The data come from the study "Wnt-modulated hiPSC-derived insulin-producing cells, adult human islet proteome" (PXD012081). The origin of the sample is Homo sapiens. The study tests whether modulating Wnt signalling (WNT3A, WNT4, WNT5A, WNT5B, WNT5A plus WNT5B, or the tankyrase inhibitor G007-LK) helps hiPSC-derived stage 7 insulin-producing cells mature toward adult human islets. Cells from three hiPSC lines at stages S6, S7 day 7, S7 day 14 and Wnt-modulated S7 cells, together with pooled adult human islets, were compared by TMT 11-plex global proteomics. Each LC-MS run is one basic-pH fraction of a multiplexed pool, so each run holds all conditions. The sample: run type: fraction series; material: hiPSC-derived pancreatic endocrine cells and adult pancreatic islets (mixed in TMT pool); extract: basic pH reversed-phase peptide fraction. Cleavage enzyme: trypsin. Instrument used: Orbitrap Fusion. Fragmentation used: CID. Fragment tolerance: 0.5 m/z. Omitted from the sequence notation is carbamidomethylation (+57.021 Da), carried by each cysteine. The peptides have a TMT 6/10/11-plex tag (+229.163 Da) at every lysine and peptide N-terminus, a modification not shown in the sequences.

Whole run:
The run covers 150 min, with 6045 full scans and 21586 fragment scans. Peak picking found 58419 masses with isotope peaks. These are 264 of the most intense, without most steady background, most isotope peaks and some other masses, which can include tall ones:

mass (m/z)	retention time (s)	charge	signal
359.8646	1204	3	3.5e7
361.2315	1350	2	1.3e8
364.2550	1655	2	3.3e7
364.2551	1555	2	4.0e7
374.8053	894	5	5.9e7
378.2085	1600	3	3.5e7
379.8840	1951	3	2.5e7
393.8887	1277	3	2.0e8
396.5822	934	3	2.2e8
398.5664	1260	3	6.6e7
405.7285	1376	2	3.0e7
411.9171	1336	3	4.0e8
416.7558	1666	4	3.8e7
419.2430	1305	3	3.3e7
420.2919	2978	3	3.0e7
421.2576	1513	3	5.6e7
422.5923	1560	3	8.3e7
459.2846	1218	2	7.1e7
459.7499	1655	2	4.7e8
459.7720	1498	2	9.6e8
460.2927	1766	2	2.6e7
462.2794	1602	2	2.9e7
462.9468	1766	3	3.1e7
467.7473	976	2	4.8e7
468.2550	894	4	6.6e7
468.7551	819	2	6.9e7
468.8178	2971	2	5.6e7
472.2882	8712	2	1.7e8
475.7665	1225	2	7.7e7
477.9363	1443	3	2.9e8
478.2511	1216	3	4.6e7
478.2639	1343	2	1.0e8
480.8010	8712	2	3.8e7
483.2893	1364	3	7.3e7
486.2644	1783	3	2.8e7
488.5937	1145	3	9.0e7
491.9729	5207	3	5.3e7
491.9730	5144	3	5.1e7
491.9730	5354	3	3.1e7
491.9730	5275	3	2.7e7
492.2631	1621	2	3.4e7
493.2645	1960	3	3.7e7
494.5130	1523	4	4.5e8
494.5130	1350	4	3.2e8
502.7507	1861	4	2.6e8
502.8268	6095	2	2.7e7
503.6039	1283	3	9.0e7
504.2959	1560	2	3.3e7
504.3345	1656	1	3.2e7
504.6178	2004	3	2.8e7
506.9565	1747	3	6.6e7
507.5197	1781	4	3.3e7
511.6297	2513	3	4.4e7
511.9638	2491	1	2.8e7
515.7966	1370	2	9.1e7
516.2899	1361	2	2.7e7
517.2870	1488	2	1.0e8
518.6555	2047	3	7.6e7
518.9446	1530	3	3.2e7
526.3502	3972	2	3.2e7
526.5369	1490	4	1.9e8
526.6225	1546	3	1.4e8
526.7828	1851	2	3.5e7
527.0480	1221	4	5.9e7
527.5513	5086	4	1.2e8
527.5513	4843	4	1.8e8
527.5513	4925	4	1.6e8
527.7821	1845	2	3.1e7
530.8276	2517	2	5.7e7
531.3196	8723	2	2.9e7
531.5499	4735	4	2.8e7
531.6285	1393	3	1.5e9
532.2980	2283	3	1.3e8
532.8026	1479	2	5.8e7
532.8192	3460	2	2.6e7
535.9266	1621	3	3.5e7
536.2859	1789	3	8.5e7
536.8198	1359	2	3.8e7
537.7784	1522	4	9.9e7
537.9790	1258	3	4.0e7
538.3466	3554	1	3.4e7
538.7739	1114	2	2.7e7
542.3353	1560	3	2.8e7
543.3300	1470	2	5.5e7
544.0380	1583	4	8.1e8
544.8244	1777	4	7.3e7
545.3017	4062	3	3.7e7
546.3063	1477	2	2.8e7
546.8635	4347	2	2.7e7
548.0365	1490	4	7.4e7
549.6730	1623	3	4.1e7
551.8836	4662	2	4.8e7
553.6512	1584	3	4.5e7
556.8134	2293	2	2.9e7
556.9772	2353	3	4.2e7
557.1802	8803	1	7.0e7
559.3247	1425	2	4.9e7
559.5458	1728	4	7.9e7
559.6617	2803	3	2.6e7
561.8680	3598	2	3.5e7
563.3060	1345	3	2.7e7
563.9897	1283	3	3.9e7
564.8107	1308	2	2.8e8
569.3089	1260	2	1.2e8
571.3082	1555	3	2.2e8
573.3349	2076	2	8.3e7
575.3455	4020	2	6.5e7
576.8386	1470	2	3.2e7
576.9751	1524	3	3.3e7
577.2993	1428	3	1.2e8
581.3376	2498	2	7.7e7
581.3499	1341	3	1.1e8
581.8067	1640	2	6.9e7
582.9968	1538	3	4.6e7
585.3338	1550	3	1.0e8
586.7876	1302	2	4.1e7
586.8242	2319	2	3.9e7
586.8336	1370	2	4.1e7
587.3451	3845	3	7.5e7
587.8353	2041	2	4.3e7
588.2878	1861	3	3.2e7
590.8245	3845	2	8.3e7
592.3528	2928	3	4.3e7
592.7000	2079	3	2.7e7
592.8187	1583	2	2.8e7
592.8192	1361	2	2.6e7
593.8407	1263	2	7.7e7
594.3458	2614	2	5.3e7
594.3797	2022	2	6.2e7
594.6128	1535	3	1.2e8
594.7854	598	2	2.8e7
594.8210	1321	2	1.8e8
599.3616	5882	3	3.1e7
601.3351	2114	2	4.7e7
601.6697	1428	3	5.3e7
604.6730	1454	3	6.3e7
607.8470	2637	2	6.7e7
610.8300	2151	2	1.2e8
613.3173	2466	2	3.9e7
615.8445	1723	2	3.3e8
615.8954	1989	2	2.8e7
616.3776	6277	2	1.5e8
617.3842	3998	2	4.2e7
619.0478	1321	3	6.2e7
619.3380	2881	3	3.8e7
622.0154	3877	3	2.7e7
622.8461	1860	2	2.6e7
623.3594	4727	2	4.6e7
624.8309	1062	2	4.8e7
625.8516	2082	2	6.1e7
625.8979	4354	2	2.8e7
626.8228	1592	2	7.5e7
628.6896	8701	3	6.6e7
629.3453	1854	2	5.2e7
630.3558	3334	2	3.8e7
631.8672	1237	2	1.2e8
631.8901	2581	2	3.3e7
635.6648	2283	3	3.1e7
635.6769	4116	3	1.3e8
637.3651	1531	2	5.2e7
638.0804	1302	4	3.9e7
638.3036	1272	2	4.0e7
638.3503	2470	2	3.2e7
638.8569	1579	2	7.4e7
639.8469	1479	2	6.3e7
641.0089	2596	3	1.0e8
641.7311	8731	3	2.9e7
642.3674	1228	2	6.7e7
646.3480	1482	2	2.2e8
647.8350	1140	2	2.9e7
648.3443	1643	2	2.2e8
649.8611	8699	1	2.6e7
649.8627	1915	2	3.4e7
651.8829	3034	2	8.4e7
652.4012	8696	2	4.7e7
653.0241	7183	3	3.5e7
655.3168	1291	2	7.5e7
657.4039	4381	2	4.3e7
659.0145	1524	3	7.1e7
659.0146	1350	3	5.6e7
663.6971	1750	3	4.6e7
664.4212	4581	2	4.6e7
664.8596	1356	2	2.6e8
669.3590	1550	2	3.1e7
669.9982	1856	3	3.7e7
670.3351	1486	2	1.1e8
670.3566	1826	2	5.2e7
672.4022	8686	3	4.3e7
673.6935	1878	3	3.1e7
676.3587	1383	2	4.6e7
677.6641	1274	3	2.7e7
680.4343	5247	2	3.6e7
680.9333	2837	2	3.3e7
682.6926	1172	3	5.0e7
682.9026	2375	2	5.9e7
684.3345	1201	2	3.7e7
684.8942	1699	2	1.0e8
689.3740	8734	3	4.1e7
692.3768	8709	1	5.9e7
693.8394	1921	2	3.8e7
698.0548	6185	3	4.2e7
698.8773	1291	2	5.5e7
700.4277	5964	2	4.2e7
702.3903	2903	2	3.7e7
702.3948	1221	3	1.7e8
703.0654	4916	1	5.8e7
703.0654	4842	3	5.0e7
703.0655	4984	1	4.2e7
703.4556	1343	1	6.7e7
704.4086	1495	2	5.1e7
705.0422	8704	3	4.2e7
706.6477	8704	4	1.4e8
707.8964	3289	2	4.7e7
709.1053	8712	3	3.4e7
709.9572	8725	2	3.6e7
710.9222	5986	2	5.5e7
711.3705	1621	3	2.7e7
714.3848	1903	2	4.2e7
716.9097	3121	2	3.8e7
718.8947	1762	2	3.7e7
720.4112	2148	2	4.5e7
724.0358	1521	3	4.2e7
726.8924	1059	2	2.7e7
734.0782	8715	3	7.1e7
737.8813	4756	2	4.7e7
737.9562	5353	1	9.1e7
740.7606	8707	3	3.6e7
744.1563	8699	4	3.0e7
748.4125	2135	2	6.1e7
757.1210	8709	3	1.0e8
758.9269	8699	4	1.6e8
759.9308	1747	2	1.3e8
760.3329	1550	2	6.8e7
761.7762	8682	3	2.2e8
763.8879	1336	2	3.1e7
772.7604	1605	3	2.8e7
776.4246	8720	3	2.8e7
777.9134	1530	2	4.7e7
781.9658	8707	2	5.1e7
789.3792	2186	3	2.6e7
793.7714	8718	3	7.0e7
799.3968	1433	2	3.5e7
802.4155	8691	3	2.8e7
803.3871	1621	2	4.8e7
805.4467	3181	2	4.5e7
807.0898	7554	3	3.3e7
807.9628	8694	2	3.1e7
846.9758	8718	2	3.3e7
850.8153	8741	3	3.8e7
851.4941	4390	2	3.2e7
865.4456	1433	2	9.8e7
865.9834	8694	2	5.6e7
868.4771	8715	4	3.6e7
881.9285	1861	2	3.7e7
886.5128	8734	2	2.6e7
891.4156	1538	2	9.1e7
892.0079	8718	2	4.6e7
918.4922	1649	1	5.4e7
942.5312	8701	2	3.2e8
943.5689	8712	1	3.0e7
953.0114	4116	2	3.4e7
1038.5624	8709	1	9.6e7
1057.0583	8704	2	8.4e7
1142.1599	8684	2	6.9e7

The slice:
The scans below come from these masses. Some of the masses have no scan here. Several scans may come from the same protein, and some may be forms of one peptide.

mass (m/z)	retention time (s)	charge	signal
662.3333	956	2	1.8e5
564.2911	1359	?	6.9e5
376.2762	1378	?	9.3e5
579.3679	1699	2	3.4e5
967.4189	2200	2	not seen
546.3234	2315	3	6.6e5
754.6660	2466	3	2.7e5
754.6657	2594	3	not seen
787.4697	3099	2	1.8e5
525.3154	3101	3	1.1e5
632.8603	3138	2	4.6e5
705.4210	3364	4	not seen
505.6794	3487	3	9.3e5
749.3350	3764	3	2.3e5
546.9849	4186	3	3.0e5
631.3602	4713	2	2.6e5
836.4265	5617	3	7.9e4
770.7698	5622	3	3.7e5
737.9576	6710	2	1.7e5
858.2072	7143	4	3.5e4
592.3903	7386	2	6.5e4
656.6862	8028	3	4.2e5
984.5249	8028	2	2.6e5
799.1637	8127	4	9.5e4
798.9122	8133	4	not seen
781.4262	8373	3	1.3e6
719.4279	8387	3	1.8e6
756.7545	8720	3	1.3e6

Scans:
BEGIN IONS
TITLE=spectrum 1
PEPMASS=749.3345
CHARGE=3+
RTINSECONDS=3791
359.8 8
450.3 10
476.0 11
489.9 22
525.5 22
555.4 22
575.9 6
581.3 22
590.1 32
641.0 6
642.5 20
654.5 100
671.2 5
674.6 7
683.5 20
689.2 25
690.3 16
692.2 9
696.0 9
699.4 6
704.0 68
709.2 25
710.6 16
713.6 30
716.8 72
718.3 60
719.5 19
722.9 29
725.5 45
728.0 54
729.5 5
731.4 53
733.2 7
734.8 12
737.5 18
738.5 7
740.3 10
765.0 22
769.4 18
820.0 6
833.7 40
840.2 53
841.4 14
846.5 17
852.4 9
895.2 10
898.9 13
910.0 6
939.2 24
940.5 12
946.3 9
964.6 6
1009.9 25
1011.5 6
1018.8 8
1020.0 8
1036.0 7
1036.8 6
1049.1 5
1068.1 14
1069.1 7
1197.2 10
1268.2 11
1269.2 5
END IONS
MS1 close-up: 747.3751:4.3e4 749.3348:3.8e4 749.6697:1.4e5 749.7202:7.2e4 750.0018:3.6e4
ID: TSHYPYAEEVMQMCDR (0.99)
Matched peaks:
b4^2	359.8
y3	450.3
b6^2	489.9
b7^2 or y8-H2O^2	525.5
b3	555.4
y4	581.3
b8^2	590.1
b9^2	654.5
y5-NH3	692.2
b10^2	704.0
y5	709.2
b4	718.3
y12^2	765.0
b11^2	769.4
b12^2	833.7
y6	840.2
y13^2	846.5
b13^2	898.9
y7	939.2

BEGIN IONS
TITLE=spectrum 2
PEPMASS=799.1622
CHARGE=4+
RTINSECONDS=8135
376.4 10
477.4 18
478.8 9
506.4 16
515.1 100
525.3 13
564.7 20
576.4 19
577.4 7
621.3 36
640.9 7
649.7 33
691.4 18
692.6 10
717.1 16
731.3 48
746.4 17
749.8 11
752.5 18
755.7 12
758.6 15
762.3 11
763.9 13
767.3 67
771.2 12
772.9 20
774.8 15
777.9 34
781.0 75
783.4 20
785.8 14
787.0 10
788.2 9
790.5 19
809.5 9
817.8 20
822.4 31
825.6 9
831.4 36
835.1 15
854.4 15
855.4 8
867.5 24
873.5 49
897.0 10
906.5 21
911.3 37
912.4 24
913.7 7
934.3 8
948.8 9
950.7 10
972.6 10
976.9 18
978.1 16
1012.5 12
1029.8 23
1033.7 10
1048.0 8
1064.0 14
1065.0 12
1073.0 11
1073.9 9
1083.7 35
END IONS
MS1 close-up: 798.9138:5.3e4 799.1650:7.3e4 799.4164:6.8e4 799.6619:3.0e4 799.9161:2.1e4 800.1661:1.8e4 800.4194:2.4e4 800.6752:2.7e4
ID: DRHFAGDVLGYVTPWNSHGYDVTK via the M+1 peak (0.90); or DRHFAGDVLGYVTPWN[Deamidated]SHGYDVTK (0.05)
Matched peaks, assuming the first:
y1	376.4
y2	477.4
y3	576.4
y3 isotope	577.4
b3-NH3 or b9^2	621.3
b10^2	649.7
y4	691.4
b11^2	731.3
b4-H2O or y11^2	767.3
y12^2	817.8
b13^2	831.4
y5	854.4
y5 isotope	855.4
b21^3	873.5
y6	911.3
y6 isotope	912.4
b6	913.7
y14^2	948.8
b15^2	972.6
y15^2	976.9
b16^2	1029.8
y16^2	1033.7
b17^2	1073.0

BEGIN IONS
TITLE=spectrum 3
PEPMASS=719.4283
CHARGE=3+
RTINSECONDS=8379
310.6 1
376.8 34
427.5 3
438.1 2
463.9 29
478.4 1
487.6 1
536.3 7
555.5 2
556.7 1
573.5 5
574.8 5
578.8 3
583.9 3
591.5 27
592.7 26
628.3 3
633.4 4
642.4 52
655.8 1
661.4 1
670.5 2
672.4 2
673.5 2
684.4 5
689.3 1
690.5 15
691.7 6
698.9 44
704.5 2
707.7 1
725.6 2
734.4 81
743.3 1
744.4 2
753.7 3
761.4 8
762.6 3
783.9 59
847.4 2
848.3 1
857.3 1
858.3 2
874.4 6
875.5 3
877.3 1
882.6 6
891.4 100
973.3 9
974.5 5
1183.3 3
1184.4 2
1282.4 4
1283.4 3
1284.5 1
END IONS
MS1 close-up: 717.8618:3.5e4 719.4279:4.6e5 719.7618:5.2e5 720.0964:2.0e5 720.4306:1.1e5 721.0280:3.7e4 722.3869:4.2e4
ID: ITQQGTDPLVLAVQSK (0.99)
Matched peaks:
y4	690.5
y4 isotope	691.7
y5	761.4
b13^2 or y13-H2O^2	783.9
y6	874.4
y6 isotope	875.5
b15^2	891.4
b7 or y7	973.3
b10	1282.4
b10 isotope	1283.4

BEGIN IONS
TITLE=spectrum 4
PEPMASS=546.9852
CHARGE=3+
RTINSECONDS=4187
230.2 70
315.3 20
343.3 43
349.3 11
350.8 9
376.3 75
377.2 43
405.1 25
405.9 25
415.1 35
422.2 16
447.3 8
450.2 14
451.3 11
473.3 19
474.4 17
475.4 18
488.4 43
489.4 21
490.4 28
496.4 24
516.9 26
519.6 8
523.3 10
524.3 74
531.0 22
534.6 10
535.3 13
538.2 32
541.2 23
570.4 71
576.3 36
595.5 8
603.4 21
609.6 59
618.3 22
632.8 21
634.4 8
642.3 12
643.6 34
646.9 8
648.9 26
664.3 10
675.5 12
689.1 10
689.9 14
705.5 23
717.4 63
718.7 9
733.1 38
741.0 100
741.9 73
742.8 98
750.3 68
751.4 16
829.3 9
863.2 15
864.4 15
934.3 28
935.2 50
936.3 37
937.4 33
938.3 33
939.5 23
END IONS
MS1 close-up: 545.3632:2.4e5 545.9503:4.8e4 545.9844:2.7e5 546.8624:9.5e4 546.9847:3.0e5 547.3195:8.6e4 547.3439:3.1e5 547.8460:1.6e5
ID: LKQFLECSR (0.98)
Matched peaks:
a1	315.3
b1	343.3
b2^2	350.8
y3-NH3	405.1
b3^2	415.1
y3	422.2
b4^2	488.4
precursor-H2O^3	541.2
b6^2	609.6
y8^2	648.9
y5	664.3
b8^2	733.1

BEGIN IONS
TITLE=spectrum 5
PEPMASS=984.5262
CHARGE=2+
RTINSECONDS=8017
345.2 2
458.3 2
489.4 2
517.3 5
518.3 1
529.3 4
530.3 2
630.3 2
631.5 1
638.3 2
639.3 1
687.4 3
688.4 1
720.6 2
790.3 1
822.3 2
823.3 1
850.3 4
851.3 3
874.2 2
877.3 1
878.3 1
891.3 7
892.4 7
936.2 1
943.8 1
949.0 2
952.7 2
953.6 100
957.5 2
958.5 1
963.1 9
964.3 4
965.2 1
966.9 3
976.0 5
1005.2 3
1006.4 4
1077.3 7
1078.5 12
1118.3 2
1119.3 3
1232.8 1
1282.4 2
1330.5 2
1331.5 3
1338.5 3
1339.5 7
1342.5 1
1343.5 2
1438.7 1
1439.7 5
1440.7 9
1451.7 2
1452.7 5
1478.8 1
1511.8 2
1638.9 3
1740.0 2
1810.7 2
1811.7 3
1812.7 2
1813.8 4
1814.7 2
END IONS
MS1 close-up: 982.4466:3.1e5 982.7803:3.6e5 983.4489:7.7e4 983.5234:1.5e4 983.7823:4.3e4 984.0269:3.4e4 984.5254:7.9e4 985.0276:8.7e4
ID: TGELGYLNPGVFTQSR (0.90)
Matched peaks:
b3	517.3
b3 isotope	518.3
b4	630.3
b4 isotope	631.5
b5	687.4
b5 isotope	688.4
a6	822.3
b6	850.3
y8	891.3
b7	963.1
b7 isotope	964.3
y9	1005.2
b8	1077.3
y10	1118.3
y12	1338.5

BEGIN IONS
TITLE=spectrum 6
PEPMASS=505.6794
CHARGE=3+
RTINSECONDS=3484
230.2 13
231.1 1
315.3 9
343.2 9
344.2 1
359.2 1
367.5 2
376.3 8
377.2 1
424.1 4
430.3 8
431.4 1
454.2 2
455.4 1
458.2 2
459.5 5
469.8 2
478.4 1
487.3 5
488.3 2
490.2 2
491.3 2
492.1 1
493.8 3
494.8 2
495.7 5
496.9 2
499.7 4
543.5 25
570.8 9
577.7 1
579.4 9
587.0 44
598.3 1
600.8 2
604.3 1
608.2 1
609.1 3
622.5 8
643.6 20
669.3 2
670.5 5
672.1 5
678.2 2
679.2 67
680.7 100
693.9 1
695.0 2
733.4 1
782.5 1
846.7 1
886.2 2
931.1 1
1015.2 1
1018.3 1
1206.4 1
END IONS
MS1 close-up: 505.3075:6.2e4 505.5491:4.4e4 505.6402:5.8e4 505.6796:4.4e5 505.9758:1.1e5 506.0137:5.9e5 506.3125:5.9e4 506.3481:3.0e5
ID: ISPAALKK (0.99)
Matched peaks:
a1	315.3
b1	343.2
y2^2	367.5
y1	376.3
y1 isotope	377.2
y3^2	424.1
b2	430.3
b2 isotope	431.4
y4^2	459.5
precursor-H2O^3	499.7
y6^2	543.5
b7^2	570.8
y7^2	587.0
b5	669.3

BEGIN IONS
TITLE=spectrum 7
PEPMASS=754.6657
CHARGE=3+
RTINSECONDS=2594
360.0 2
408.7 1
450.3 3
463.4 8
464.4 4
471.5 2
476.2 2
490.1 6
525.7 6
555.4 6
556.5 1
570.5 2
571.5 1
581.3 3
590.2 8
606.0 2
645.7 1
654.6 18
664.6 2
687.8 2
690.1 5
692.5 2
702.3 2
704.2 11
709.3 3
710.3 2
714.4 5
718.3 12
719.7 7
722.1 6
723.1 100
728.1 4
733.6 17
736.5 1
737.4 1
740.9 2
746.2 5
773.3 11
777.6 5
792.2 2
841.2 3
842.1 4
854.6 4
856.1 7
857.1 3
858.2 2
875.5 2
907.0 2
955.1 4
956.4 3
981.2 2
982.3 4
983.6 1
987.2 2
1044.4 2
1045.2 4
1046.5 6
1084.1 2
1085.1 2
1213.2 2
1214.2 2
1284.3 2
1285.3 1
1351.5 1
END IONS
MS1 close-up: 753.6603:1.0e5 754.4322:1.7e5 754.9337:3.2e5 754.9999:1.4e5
Against scan 1, this peptide measures about 15.99 Da heavier. Shared peaks include scan 1's b3, b4, b8^2, b9^2, b10^2 and y5. Moved by the same mass, divided by the ion's charge: that scan's b13^2 to 907.0, y6 to 856.1, y7 to 955.1.
ID: TSHYPYAEEVM[Oxidation]QMCDR (0.99)
Matched peaks:
b3	555.4
b3 isotope	556.5
b8^2	590.2
b9^2	654.6
b10^2	704.2
y5	709.3
y5 isotope	710.3
b4	718.3
y6	856.1
y6 isotope	857.1
b13^2	907.0
y7	955.1
b15^2	1044.4

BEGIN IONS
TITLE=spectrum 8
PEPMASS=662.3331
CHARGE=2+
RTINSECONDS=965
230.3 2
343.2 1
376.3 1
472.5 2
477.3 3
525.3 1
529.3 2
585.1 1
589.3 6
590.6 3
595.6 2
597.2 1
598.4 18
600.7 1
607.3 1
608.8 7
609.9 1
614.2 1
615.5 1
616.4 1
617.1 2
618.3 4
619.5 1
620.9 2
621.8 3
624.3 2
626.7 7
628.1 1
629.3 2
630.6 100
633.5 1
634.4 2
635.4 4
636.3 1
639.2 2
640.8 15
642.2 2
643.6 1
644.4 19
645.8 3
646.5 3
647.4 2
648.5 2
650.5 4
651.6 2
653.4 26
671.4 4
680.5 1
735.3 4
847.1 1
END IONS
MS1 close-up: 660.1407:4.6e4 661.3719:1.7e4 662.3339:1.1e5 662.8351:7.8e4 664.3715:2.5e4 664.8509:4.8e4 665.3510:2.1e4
ID: AAM[Oxidation]TDAM[Oxidation]VPR (0.60)
Matched peaks:
y5	589.3
precursor-H2O^2	653.4
b5	735.3

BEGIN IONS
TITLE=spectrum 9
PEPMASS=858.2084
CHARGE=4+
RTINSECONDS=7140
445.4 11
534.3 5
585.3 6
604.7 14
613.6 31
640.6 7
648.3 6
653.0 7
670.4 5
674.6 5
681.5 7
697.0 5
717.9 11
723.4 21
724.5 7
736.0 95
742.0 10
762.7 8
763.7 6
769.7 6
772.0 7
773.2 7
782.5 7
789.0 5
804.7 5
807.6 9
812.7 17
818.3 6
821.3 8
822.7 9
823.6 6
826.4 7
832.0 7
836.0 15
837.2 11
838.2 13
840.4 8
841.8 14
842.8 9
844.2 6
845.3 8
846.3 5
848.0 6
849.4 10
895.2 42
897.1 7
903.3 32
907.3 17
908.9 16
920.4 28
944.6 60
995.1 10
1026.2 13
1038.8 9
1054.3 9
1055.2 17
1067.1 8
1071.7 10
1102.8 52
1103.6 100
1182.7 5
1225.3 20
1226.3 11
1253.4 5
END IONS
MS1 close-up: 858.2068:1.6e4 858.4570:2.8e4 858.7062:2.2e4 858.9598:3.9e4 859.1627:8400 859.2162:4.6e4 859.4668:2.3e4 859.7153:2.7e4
ID: GDVM[Oxidation]STACGTPGYVAPEVLAQKPYSK (0.99)
Matched peaks:
y6^2	604.7
b4	648.3
y4	723.4
y4 isotope	724.5
y16^3	736.0
b13-H2O^2	762.7
b13^2	772.0
b6-H2O	818.3
b14^2	821.3
y19^3	841.8
y12^2	895.2
b7	907.3
y13^2	944.6
y14^2	1026.2
y15^2	1054.3
b8 or b19-H2O^2	1067.1
y16^2	1103.6
b10	1225.3
b10 isotope	1226.3

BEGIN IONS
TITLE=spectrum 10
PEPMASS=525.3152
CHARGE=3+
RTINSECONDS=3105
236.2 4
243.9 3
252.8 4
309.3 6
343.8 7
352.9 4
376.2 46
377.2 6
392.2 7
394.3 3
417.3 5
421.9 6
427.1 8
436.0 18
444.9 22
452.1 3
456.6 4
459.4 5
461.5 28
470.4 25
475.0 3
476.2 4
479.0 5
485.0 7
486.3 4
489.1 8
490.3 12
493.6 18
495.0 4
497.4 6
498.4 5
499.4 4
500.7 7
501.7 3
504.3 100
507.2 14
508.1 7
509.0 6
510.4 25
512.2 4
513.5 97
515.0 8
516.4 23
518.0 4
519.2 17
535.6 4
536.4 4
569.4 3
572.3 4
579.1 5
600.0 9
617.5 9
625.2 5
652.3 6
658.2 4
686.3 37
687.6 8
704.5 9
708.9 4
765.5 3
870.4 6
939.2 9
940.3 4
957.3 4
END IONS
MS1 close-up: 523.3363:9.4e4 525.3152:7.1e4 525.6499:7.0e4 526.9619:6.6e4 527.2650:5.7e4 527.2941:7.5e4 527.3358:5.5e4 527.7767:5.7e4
ID: TQLNPSSLQK (0.99)
Matched peaks:
y1	376.2
y1 isotope	377.2
b5^2	392.2
b6^2 or y6-H2O^2	436.0
y6^2	444.9
b2	459.4
b7-H2O^2	470.4
y2-H2O	486.3
y2	504.3
b3	572.3
b9^2	600.0
y3	617.5
b4	686.3
y4	704.5
b6	870.4

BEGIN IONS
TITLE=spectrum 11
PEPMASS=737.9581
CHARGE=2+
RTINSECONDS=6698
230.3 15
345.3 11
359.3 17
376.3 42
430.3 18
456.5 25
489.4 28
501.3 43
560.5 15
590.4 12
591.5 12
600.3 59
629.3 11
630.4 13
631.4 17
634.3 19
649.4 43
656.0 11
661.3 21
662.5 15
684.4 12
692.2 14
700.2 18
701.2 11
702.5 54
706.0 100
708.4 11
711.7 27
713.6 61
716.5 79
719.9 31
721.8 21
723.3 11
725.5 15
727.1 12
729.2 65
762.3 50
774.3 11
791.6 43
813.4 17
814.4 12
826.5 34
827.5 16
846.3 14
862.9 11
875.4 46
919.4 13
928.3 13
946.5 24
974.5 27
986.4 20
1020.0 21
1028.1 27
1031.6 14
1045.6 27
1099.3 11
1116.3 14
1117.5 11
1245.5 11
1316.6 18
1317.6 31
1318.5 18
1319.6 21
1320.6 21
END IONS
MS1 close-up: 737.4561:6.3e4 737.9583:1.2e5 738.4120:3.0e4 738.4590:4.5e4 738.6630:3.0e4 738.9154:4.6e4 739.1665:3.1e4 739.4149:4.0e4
ID: EAAVIICIK (0.99)
Matched peaks:
b1 or y1-NH3	359.3
y1	376.3
b2	430.3
y2	489.4
b3	501.3
b4	600.3
y3-H2O	631.4
y3	649.4
b5	713.6
precursor-H2O^2	729.2
y4	762.3
b6	826.5
b6 isotope	827.5
y5	875.4
y6	974.5
b7	986.4
y7	1045.6

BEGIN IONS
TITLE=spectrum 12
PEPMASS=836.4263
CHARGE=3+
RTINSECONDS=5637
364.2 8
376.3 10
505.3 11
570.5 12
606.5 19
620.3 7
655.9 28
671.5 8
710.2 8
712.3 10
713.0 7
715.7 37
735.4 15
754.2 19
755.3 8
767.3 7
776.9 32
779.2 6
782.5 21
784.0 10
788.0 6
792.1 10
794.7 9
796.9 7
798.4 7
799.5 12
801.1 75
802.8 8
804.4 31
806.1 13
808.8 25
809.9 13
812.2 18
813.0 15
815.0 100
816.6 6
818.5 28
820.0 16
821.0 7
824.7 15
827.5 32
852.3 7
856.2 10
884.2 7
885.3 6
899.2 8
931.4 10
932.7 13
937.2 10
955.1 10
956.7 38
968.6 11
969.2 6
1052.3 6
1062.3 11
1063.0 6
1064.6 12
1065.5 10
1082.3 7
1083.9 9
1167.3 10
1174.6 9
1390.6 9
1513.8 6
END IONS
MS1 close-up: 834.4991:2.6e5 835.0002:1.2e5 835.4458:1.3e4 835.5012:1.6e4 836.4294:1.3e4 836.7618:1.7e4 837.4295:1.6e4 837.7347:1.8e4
ID: LLRN[Deamidated]GQEVAVLEASSSEDM[Oxidation]GR (0.90)
Matched peaks:
b4^2	364.2
b9^2	606.5
b10^2	655.9
y6	710.2
b11^2	712.3
b5-NH3	767.3
b12^2	776.9
y7-H2O	779.2
y15^2	798.4
b14^2	856.2
y8	884.2
b20^2	1167.3

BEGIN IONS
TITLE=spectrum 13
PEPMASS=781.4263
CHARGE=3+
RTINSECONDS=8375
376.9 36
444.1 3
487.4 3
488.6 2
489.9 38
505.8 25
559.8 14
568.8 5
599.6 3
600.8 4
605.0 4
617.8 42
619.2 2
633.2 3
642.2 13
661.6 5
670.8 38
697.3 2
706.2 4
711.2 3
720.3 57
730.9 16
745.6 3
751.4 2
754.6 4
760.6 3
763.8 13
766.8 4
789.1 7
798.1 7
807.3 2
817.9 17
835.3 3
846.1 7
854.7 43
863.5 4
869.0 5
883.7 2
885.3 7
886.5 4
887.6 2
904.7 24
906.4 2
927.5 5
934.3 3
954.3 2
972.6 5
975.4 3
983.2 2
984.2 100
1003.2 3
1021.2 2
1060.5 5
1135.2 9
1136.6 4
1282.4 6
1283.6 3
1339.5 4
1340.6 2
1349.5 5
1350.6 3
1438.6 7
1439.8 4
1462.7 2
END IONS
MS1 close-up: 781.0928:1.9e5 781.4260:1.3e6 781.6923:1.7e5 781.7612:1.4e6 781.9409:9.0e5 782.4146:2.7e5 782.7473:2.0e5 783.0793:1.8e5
ID: SSTPPGESYFGVSSLQLK (0.99)
Matched peaks:
b3-H2O	487.4
b9-H2O^2 or b9-NH3^2	559.8
y3-H2O	599.6
y3	617.8
b10^2	642.2
b11^2	670.8
b12^2	720.3
b13^2	763.8
y5	817.9
b15-H2O^2	854.7
b15^2	863.5
y6	904.7
b16^2	927.5
b8	972.6
b17^2	984.2

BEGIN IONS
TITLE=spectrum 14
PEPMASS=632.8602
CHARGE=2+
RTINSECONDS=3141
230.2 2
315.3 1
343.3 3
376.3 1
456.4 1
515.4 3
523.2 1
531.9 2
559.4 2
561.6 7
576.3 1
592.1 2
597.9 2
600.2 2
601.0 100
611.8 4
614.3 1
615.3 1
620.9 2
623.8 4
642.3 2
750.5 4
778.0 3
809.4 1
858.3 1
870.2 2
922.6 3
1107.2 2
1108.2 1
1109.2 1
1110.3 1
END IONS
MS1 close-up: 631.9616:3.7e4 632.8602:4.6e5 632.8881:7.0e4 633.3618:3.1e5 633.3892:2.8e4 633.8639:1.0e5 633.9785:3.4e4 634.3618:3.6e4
ID: ILGETSLM[Oxidation]R (0.90)
Matched peaks:
b1	343.3
precursor-H2O^2	623.8
y8	922.6

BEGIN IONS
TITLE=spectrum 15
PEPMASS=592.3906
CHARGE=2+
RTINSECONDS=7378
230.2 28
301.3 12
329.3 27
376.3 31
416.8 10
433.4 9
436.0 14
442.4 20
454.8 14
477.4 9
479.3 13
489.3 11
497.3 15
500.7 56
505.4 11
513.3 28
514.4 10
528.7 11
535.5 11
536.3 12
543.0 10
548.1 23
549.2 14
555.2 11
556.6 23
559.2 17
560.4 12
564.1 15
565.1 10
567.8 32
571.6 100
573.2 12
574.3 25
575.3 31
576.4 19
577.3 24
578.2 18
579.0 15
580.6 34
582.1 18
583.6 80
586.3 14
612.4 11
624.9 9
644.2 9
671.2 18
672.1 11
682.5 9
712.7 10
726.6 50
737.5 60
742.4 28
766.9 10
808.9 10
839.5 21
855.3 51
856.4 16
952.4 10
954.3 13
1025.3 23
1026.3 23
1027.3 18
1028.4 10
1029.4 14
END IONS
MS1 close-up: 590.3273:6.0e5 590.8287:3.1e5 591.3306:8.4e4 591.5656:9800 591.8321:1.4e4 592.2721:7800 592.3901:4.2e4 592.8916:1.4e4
ID: VLAVNILGR (0.99)
Matched peaks:
a1	301.3
b1	329.3
b2	442.4
b3	513.3
b3 isotope	514.4
precursor-H2O^2	583.6
b4	612.4
y6	671.2
b5	726.6
y7	742.4
b6	839.5
y8	855.3
y8 isotope	856.4
b7	952.4

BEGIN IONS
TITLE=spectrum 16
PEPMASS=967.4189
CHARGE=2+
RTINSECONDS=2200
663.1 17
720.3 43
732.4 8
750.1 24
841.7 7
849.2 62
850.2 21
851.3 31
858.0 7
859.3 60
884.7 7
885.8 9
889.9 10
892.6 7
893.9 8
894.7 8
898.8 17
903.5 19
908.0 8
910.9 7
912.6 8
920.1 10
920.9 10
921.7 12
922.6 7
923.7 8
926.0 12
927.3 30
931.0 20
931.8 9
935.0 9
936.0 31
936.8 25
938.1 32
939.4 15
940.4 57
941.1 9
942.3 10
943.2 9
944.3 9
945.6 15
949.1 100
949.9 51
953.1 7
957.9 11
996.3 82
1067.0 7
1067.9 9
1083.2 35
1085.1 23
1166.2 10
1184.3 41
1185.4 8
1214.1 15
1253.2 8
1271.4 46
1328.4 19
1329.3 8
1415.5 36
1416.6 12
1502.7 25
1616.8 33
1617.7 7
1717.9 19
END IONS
ID: SCSGVEFSTSGHAYTD (0.90)
Matched peaks:
y6	663.1
b5	720.3
y7	750.1
b6	849.2
b6 isotope	850.2
y8	851.3
y9	938.1
b7	996.3
b8	1083.2
y10	1085.1
b9	1184.3
b9 isotope	1185.4
y11	1214.1
b10	1271.4
b11	1328.4
b11 isotope	1329.3

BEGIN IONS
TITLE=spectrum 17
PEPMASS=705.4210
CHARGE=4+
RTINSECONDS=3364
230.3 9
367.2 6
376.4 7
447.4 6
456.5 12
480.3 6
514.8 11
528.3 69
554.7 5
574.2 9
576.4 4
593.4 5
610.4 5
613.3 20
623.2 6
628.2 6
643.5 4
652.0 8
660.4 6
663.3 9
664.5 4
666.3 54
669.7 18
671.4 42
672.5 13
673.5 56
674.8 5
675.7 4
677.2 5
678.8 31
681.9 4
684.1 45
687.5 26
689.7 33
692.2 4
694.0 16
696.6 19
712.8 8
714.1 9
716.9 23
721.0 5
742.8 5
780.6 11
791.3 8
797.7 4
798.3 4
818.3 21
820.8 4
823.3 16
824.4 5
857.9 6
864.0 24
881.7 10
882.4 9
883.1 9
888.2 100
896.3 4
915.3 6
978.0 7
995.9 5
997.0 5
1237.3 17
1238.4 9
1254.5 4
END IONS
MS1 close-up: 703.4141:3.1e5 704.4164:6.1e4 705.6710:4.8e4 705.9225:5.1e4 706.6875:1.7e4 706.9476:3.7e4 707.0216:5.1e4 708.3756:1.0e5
ID: HLLDDNGQDKPVKPPTK (0.99)
Matched peaks:
b1	367.2
b2	480.3
y5^2	514.8
y8^3	528.3
y3	574.2
b3	593.4
y7^2	613.3
y12^3	666.3
y4	671.4
y4 isotope	672.5
b13^3	716.9
y15^3	780.6
y8^2	791.3
y16^3	818.3
b5	823.3
b5 isotope	824.4
b9	1237.3
b9 isotope	1238.4

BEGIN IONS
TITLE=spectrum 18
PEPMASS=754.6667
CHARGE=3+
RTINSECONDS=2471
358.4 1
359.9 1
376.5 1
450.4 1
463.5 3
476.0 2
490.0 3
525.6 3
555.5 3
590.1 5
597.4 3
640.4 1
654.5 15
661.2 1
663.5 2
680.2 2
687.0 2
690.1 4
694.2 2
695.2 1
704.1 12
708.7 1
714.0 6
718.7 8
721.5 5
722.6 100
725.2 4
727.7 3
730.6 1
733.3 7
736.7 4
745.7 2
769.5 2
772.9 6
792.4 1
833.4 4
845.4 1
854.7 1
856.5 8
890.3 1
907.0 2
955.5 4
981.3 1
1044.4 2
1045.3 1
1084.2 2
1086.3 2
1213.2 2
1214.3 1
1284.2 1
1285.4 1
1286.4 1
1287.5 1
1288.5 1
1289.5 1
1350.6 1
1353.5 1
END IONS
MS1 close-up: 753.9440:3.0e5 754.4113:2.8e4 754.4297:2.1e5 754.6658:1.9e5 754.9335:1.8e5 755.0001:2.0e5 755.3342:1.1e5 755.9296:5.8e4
Same precursor as scan 7, but 2 min earlier. A modification may sit on another residue here, which would move the fragments between the two sites. Shared peaks include scan 7's b3, b4, b8^2, b9^2, b10^2, y6 and y7.
ID: TSHYPYAEEVMQM[Oxidation]CDR (0.99)
Matched peaks:
b6^2	490.0
b7^2	525.6
b3	555.5
b8^2	590.1
y4	597.4
b9^2	654.5
b10^2	704.1
b4	718.7
b11^2	769.5
y12^2	772.9
b12^2	833.4
y6	856.5
y7	955.5

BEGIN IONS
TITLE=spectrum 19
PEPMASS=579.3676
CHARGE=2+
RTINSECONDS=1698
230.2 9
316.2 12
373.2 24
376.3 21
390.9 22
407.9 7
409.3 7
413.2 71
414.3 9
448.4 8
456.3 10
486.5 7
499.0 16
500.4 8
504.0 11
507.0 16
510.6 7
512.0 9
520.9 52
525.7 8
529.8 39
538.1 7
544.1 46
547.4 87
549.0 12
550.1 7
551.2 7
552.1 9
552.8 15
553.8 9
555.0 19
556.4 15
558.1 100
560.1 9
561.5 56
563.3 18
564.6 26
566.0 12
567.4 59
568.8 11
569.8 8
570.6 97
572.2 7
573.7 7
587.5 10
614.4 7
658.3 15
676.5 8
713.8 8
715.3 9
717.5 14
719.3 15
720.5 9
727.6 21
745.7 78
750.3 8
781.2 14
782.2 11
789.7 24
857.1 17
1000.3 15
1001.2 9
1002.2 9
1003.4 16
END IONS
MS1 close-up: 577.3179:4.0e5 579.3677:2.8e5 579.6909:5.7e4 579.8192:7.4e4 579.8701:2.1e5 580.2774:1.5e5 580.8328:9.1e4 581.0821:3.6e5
ID: none found

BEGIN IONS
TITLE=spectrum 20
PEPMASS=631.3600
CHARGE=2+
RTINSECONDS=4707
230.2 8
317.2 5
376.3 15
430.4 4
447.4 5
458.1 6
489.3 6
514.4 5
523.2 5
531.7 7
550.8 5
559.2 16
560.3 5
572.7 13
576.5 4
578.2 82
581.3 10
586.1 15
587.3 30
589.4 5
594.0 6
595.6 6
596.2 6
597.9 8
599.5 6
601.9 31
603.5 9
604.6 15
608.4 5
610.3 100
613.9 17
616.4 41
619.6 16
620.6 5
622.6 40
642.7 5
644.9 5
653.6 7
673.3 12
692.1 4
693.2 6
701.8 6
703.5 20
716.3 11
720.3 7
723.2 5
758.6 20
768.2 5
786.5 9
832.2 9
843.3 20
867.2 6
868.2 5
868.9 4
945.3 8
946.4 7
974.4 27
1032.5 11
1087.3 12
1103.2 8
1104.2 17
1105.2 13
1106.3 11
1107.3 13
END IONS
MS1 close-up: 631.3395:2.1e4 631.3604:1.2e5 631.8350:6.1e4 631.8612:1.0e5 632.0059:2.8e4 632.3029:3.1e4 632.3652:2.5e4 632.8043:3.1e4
ID: SLENLGMLR (0.99)
Matched peaks:
b1	317.2
b3	559.2
b3 isotope	560.3
y5	589.4
precursor-H2O^2	622.6
b4	673.3
b5	786.5
y7	832.2
b6	843.3
y8	945.3
b7	974.4

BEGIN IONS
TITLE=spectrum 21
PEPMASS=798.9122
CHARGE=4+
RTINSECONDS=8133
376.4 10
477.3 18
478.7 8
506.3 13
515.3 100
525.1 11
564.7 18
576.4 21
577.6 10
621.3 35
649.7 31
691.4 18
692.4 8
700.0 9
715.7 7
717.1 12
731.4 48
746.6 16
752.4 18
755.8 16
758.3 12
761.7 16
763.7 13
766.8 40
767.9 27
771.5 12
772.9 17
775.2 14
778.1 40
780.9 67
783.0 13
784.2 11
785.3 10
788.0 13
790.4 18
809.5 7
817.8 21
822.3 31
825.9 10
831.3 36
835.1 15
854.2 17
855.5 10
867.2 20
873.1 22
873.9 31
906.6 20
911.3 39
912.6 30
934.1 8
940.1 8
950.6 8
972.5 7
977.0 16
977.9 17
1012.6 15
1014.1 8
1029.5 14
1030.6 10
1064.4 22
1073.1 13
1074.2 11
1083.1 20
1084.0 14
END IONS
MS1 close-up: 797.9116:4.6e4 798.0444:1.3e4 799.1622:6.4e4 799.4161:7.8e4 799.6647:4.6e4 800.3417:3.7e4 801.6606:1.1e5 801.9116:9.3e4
ID: DRHFAGDVLGYVTPWNSHGYDVTK (0.99)
Matched peaks:
y1	376.4
y2	477.3
y3	576.4
b9^2 or b3-NH3	621.3
b10^2	649.7
y4	691.4
y4 isotope	692.4
b17^3	715.7
y11^2	766.8
y12^2	817.8
b13^2	831.3
y13^2	867.2
y6	911.3
b15^2	972.5
y15^2	977.0
b16^2	1029.5
b17^2	1073.1
y17^2	1083.1

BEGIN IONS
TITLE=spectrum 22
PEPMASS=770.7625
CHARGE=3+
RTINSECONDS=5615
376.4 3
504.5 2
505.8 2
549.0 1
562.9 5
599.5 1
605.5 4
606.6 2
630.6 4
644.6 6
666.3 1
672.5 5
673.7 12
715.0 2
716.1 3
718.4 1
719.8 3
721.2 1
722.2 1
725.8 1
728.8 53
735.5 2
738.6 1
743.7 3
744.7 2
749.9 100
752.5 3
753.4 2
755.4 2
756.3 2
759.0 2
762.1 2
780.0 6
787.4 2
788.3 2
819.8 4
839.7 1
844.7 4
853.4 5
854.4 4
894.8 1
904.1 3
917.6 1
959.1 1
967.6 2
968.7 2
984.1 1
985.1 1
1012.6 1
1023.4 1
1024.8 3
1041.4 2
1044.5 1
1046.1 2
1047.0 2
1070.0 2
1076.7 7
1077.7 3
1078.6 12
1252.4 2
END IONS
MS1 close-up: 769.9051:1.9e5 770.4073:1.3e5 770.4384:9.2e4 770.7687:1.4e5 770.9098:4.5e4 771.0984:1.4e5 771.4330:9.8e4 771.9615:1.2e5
ID: YKVCN[Deamidated]YGLTFTQK (0.55)
Matched peaks:
y1	376.4
b5^2	562.9
y3	605.5
y3 isotope	606.6
b6^2	644.6
y4-NH3	735.5
y4	752.5
b9^2	780.0
b11^2	904.1

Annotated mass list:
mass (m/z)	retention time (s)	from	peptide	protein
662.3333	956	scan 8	AAM[Oxidation]TDAM[Oxidation]VPR (uncertain)	RAI14, if the peptide is right
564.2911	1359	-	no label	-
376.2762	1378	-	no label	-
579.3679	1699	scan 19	no label	-
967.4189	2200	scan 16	SCSGVEFSTSGHAYTD	VDAC3
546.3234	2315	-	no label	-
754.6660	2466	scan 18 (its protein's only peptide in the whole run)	TSHYPYAEEVMQM[Oxidation]CDR	GUSB (rests on one peptide)
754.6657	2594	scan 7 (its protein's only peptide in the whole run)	TSHYPYAEEVM[Oxidation]QMCDR	GUSB (rests on one peptide)
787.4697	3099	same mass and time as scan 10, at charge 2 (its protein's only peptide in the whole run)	TQLNPSSLQK	MARK4 (rests on one peptide)
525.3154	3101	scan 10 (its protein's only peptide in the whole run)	TQLNPSSLQK	MARK4 (rests on one peptide)
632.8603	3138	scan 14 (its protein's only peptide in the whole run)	ILGETSLM[Oxidation]R	CHEK2 (rests on one peptide)
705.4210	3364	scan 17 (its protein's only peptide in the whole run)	HLLDDNGQDKPVKPPTK	CAST (rests on one peptide)
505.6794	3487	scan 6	ISPAALKK	PYCR2
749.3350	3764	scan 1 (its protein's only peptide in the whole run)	TSHYPYAEEVMQMCDR	GUSB (rests on one peptide)
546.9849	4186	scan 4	LKQFLECSR	IPO11
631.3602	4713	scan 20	SLENLGMLR	TMTC4
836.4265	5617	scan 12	LLRN[Deamidated]GQEVAVLEASSSEDM[Oxidation]GR	AFAP1
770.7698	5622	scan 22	YKVCN[Deamidated]YGLTFTQK (uncertain)	VDAC3, if the peptide is right
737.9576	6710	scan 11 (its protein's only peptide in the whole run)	EAAVIICIK	TERF2 (rests on one peptide)
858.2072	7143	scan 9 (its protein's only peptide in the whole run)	GDVM[Oxidation]STACGTPGYVAPEVLAQKPYSK	CAMK1D (rests on one peptide)
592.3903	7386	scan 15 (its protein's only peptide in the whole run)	VLAVNILGR	AP1G2 (rests on one peptide)
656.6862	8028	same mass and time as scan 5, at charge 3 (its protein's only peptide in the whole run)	TGELGYLNPGVFTQSR	GGCX (rests on one peptide)
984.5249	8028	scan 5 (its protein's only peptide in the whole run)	TGELGYLNPGVFTQSR	GGCX (rests on one peptide)
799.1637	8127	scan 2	DRHFAGDVLGYVTPWNSHGYDVTK via the M+1 peak	CHID1
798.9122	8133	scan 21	DRHFAGDVLGYVTPWNSHGYDVTK	CHID1
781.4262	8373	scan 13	SSTPPGESYFGVSSLQLK	SRRM2
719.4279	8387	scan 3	ITQQGTDPLVLAVQSK	AFAP1
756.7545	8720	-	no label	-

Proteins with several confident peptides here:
- Scans 3 and 12: 2 peptides of Actin filament-associated protein 1 (AFAP1, Q8N556). These scans cover residues 219-234 and 411-431 of its 730 residues.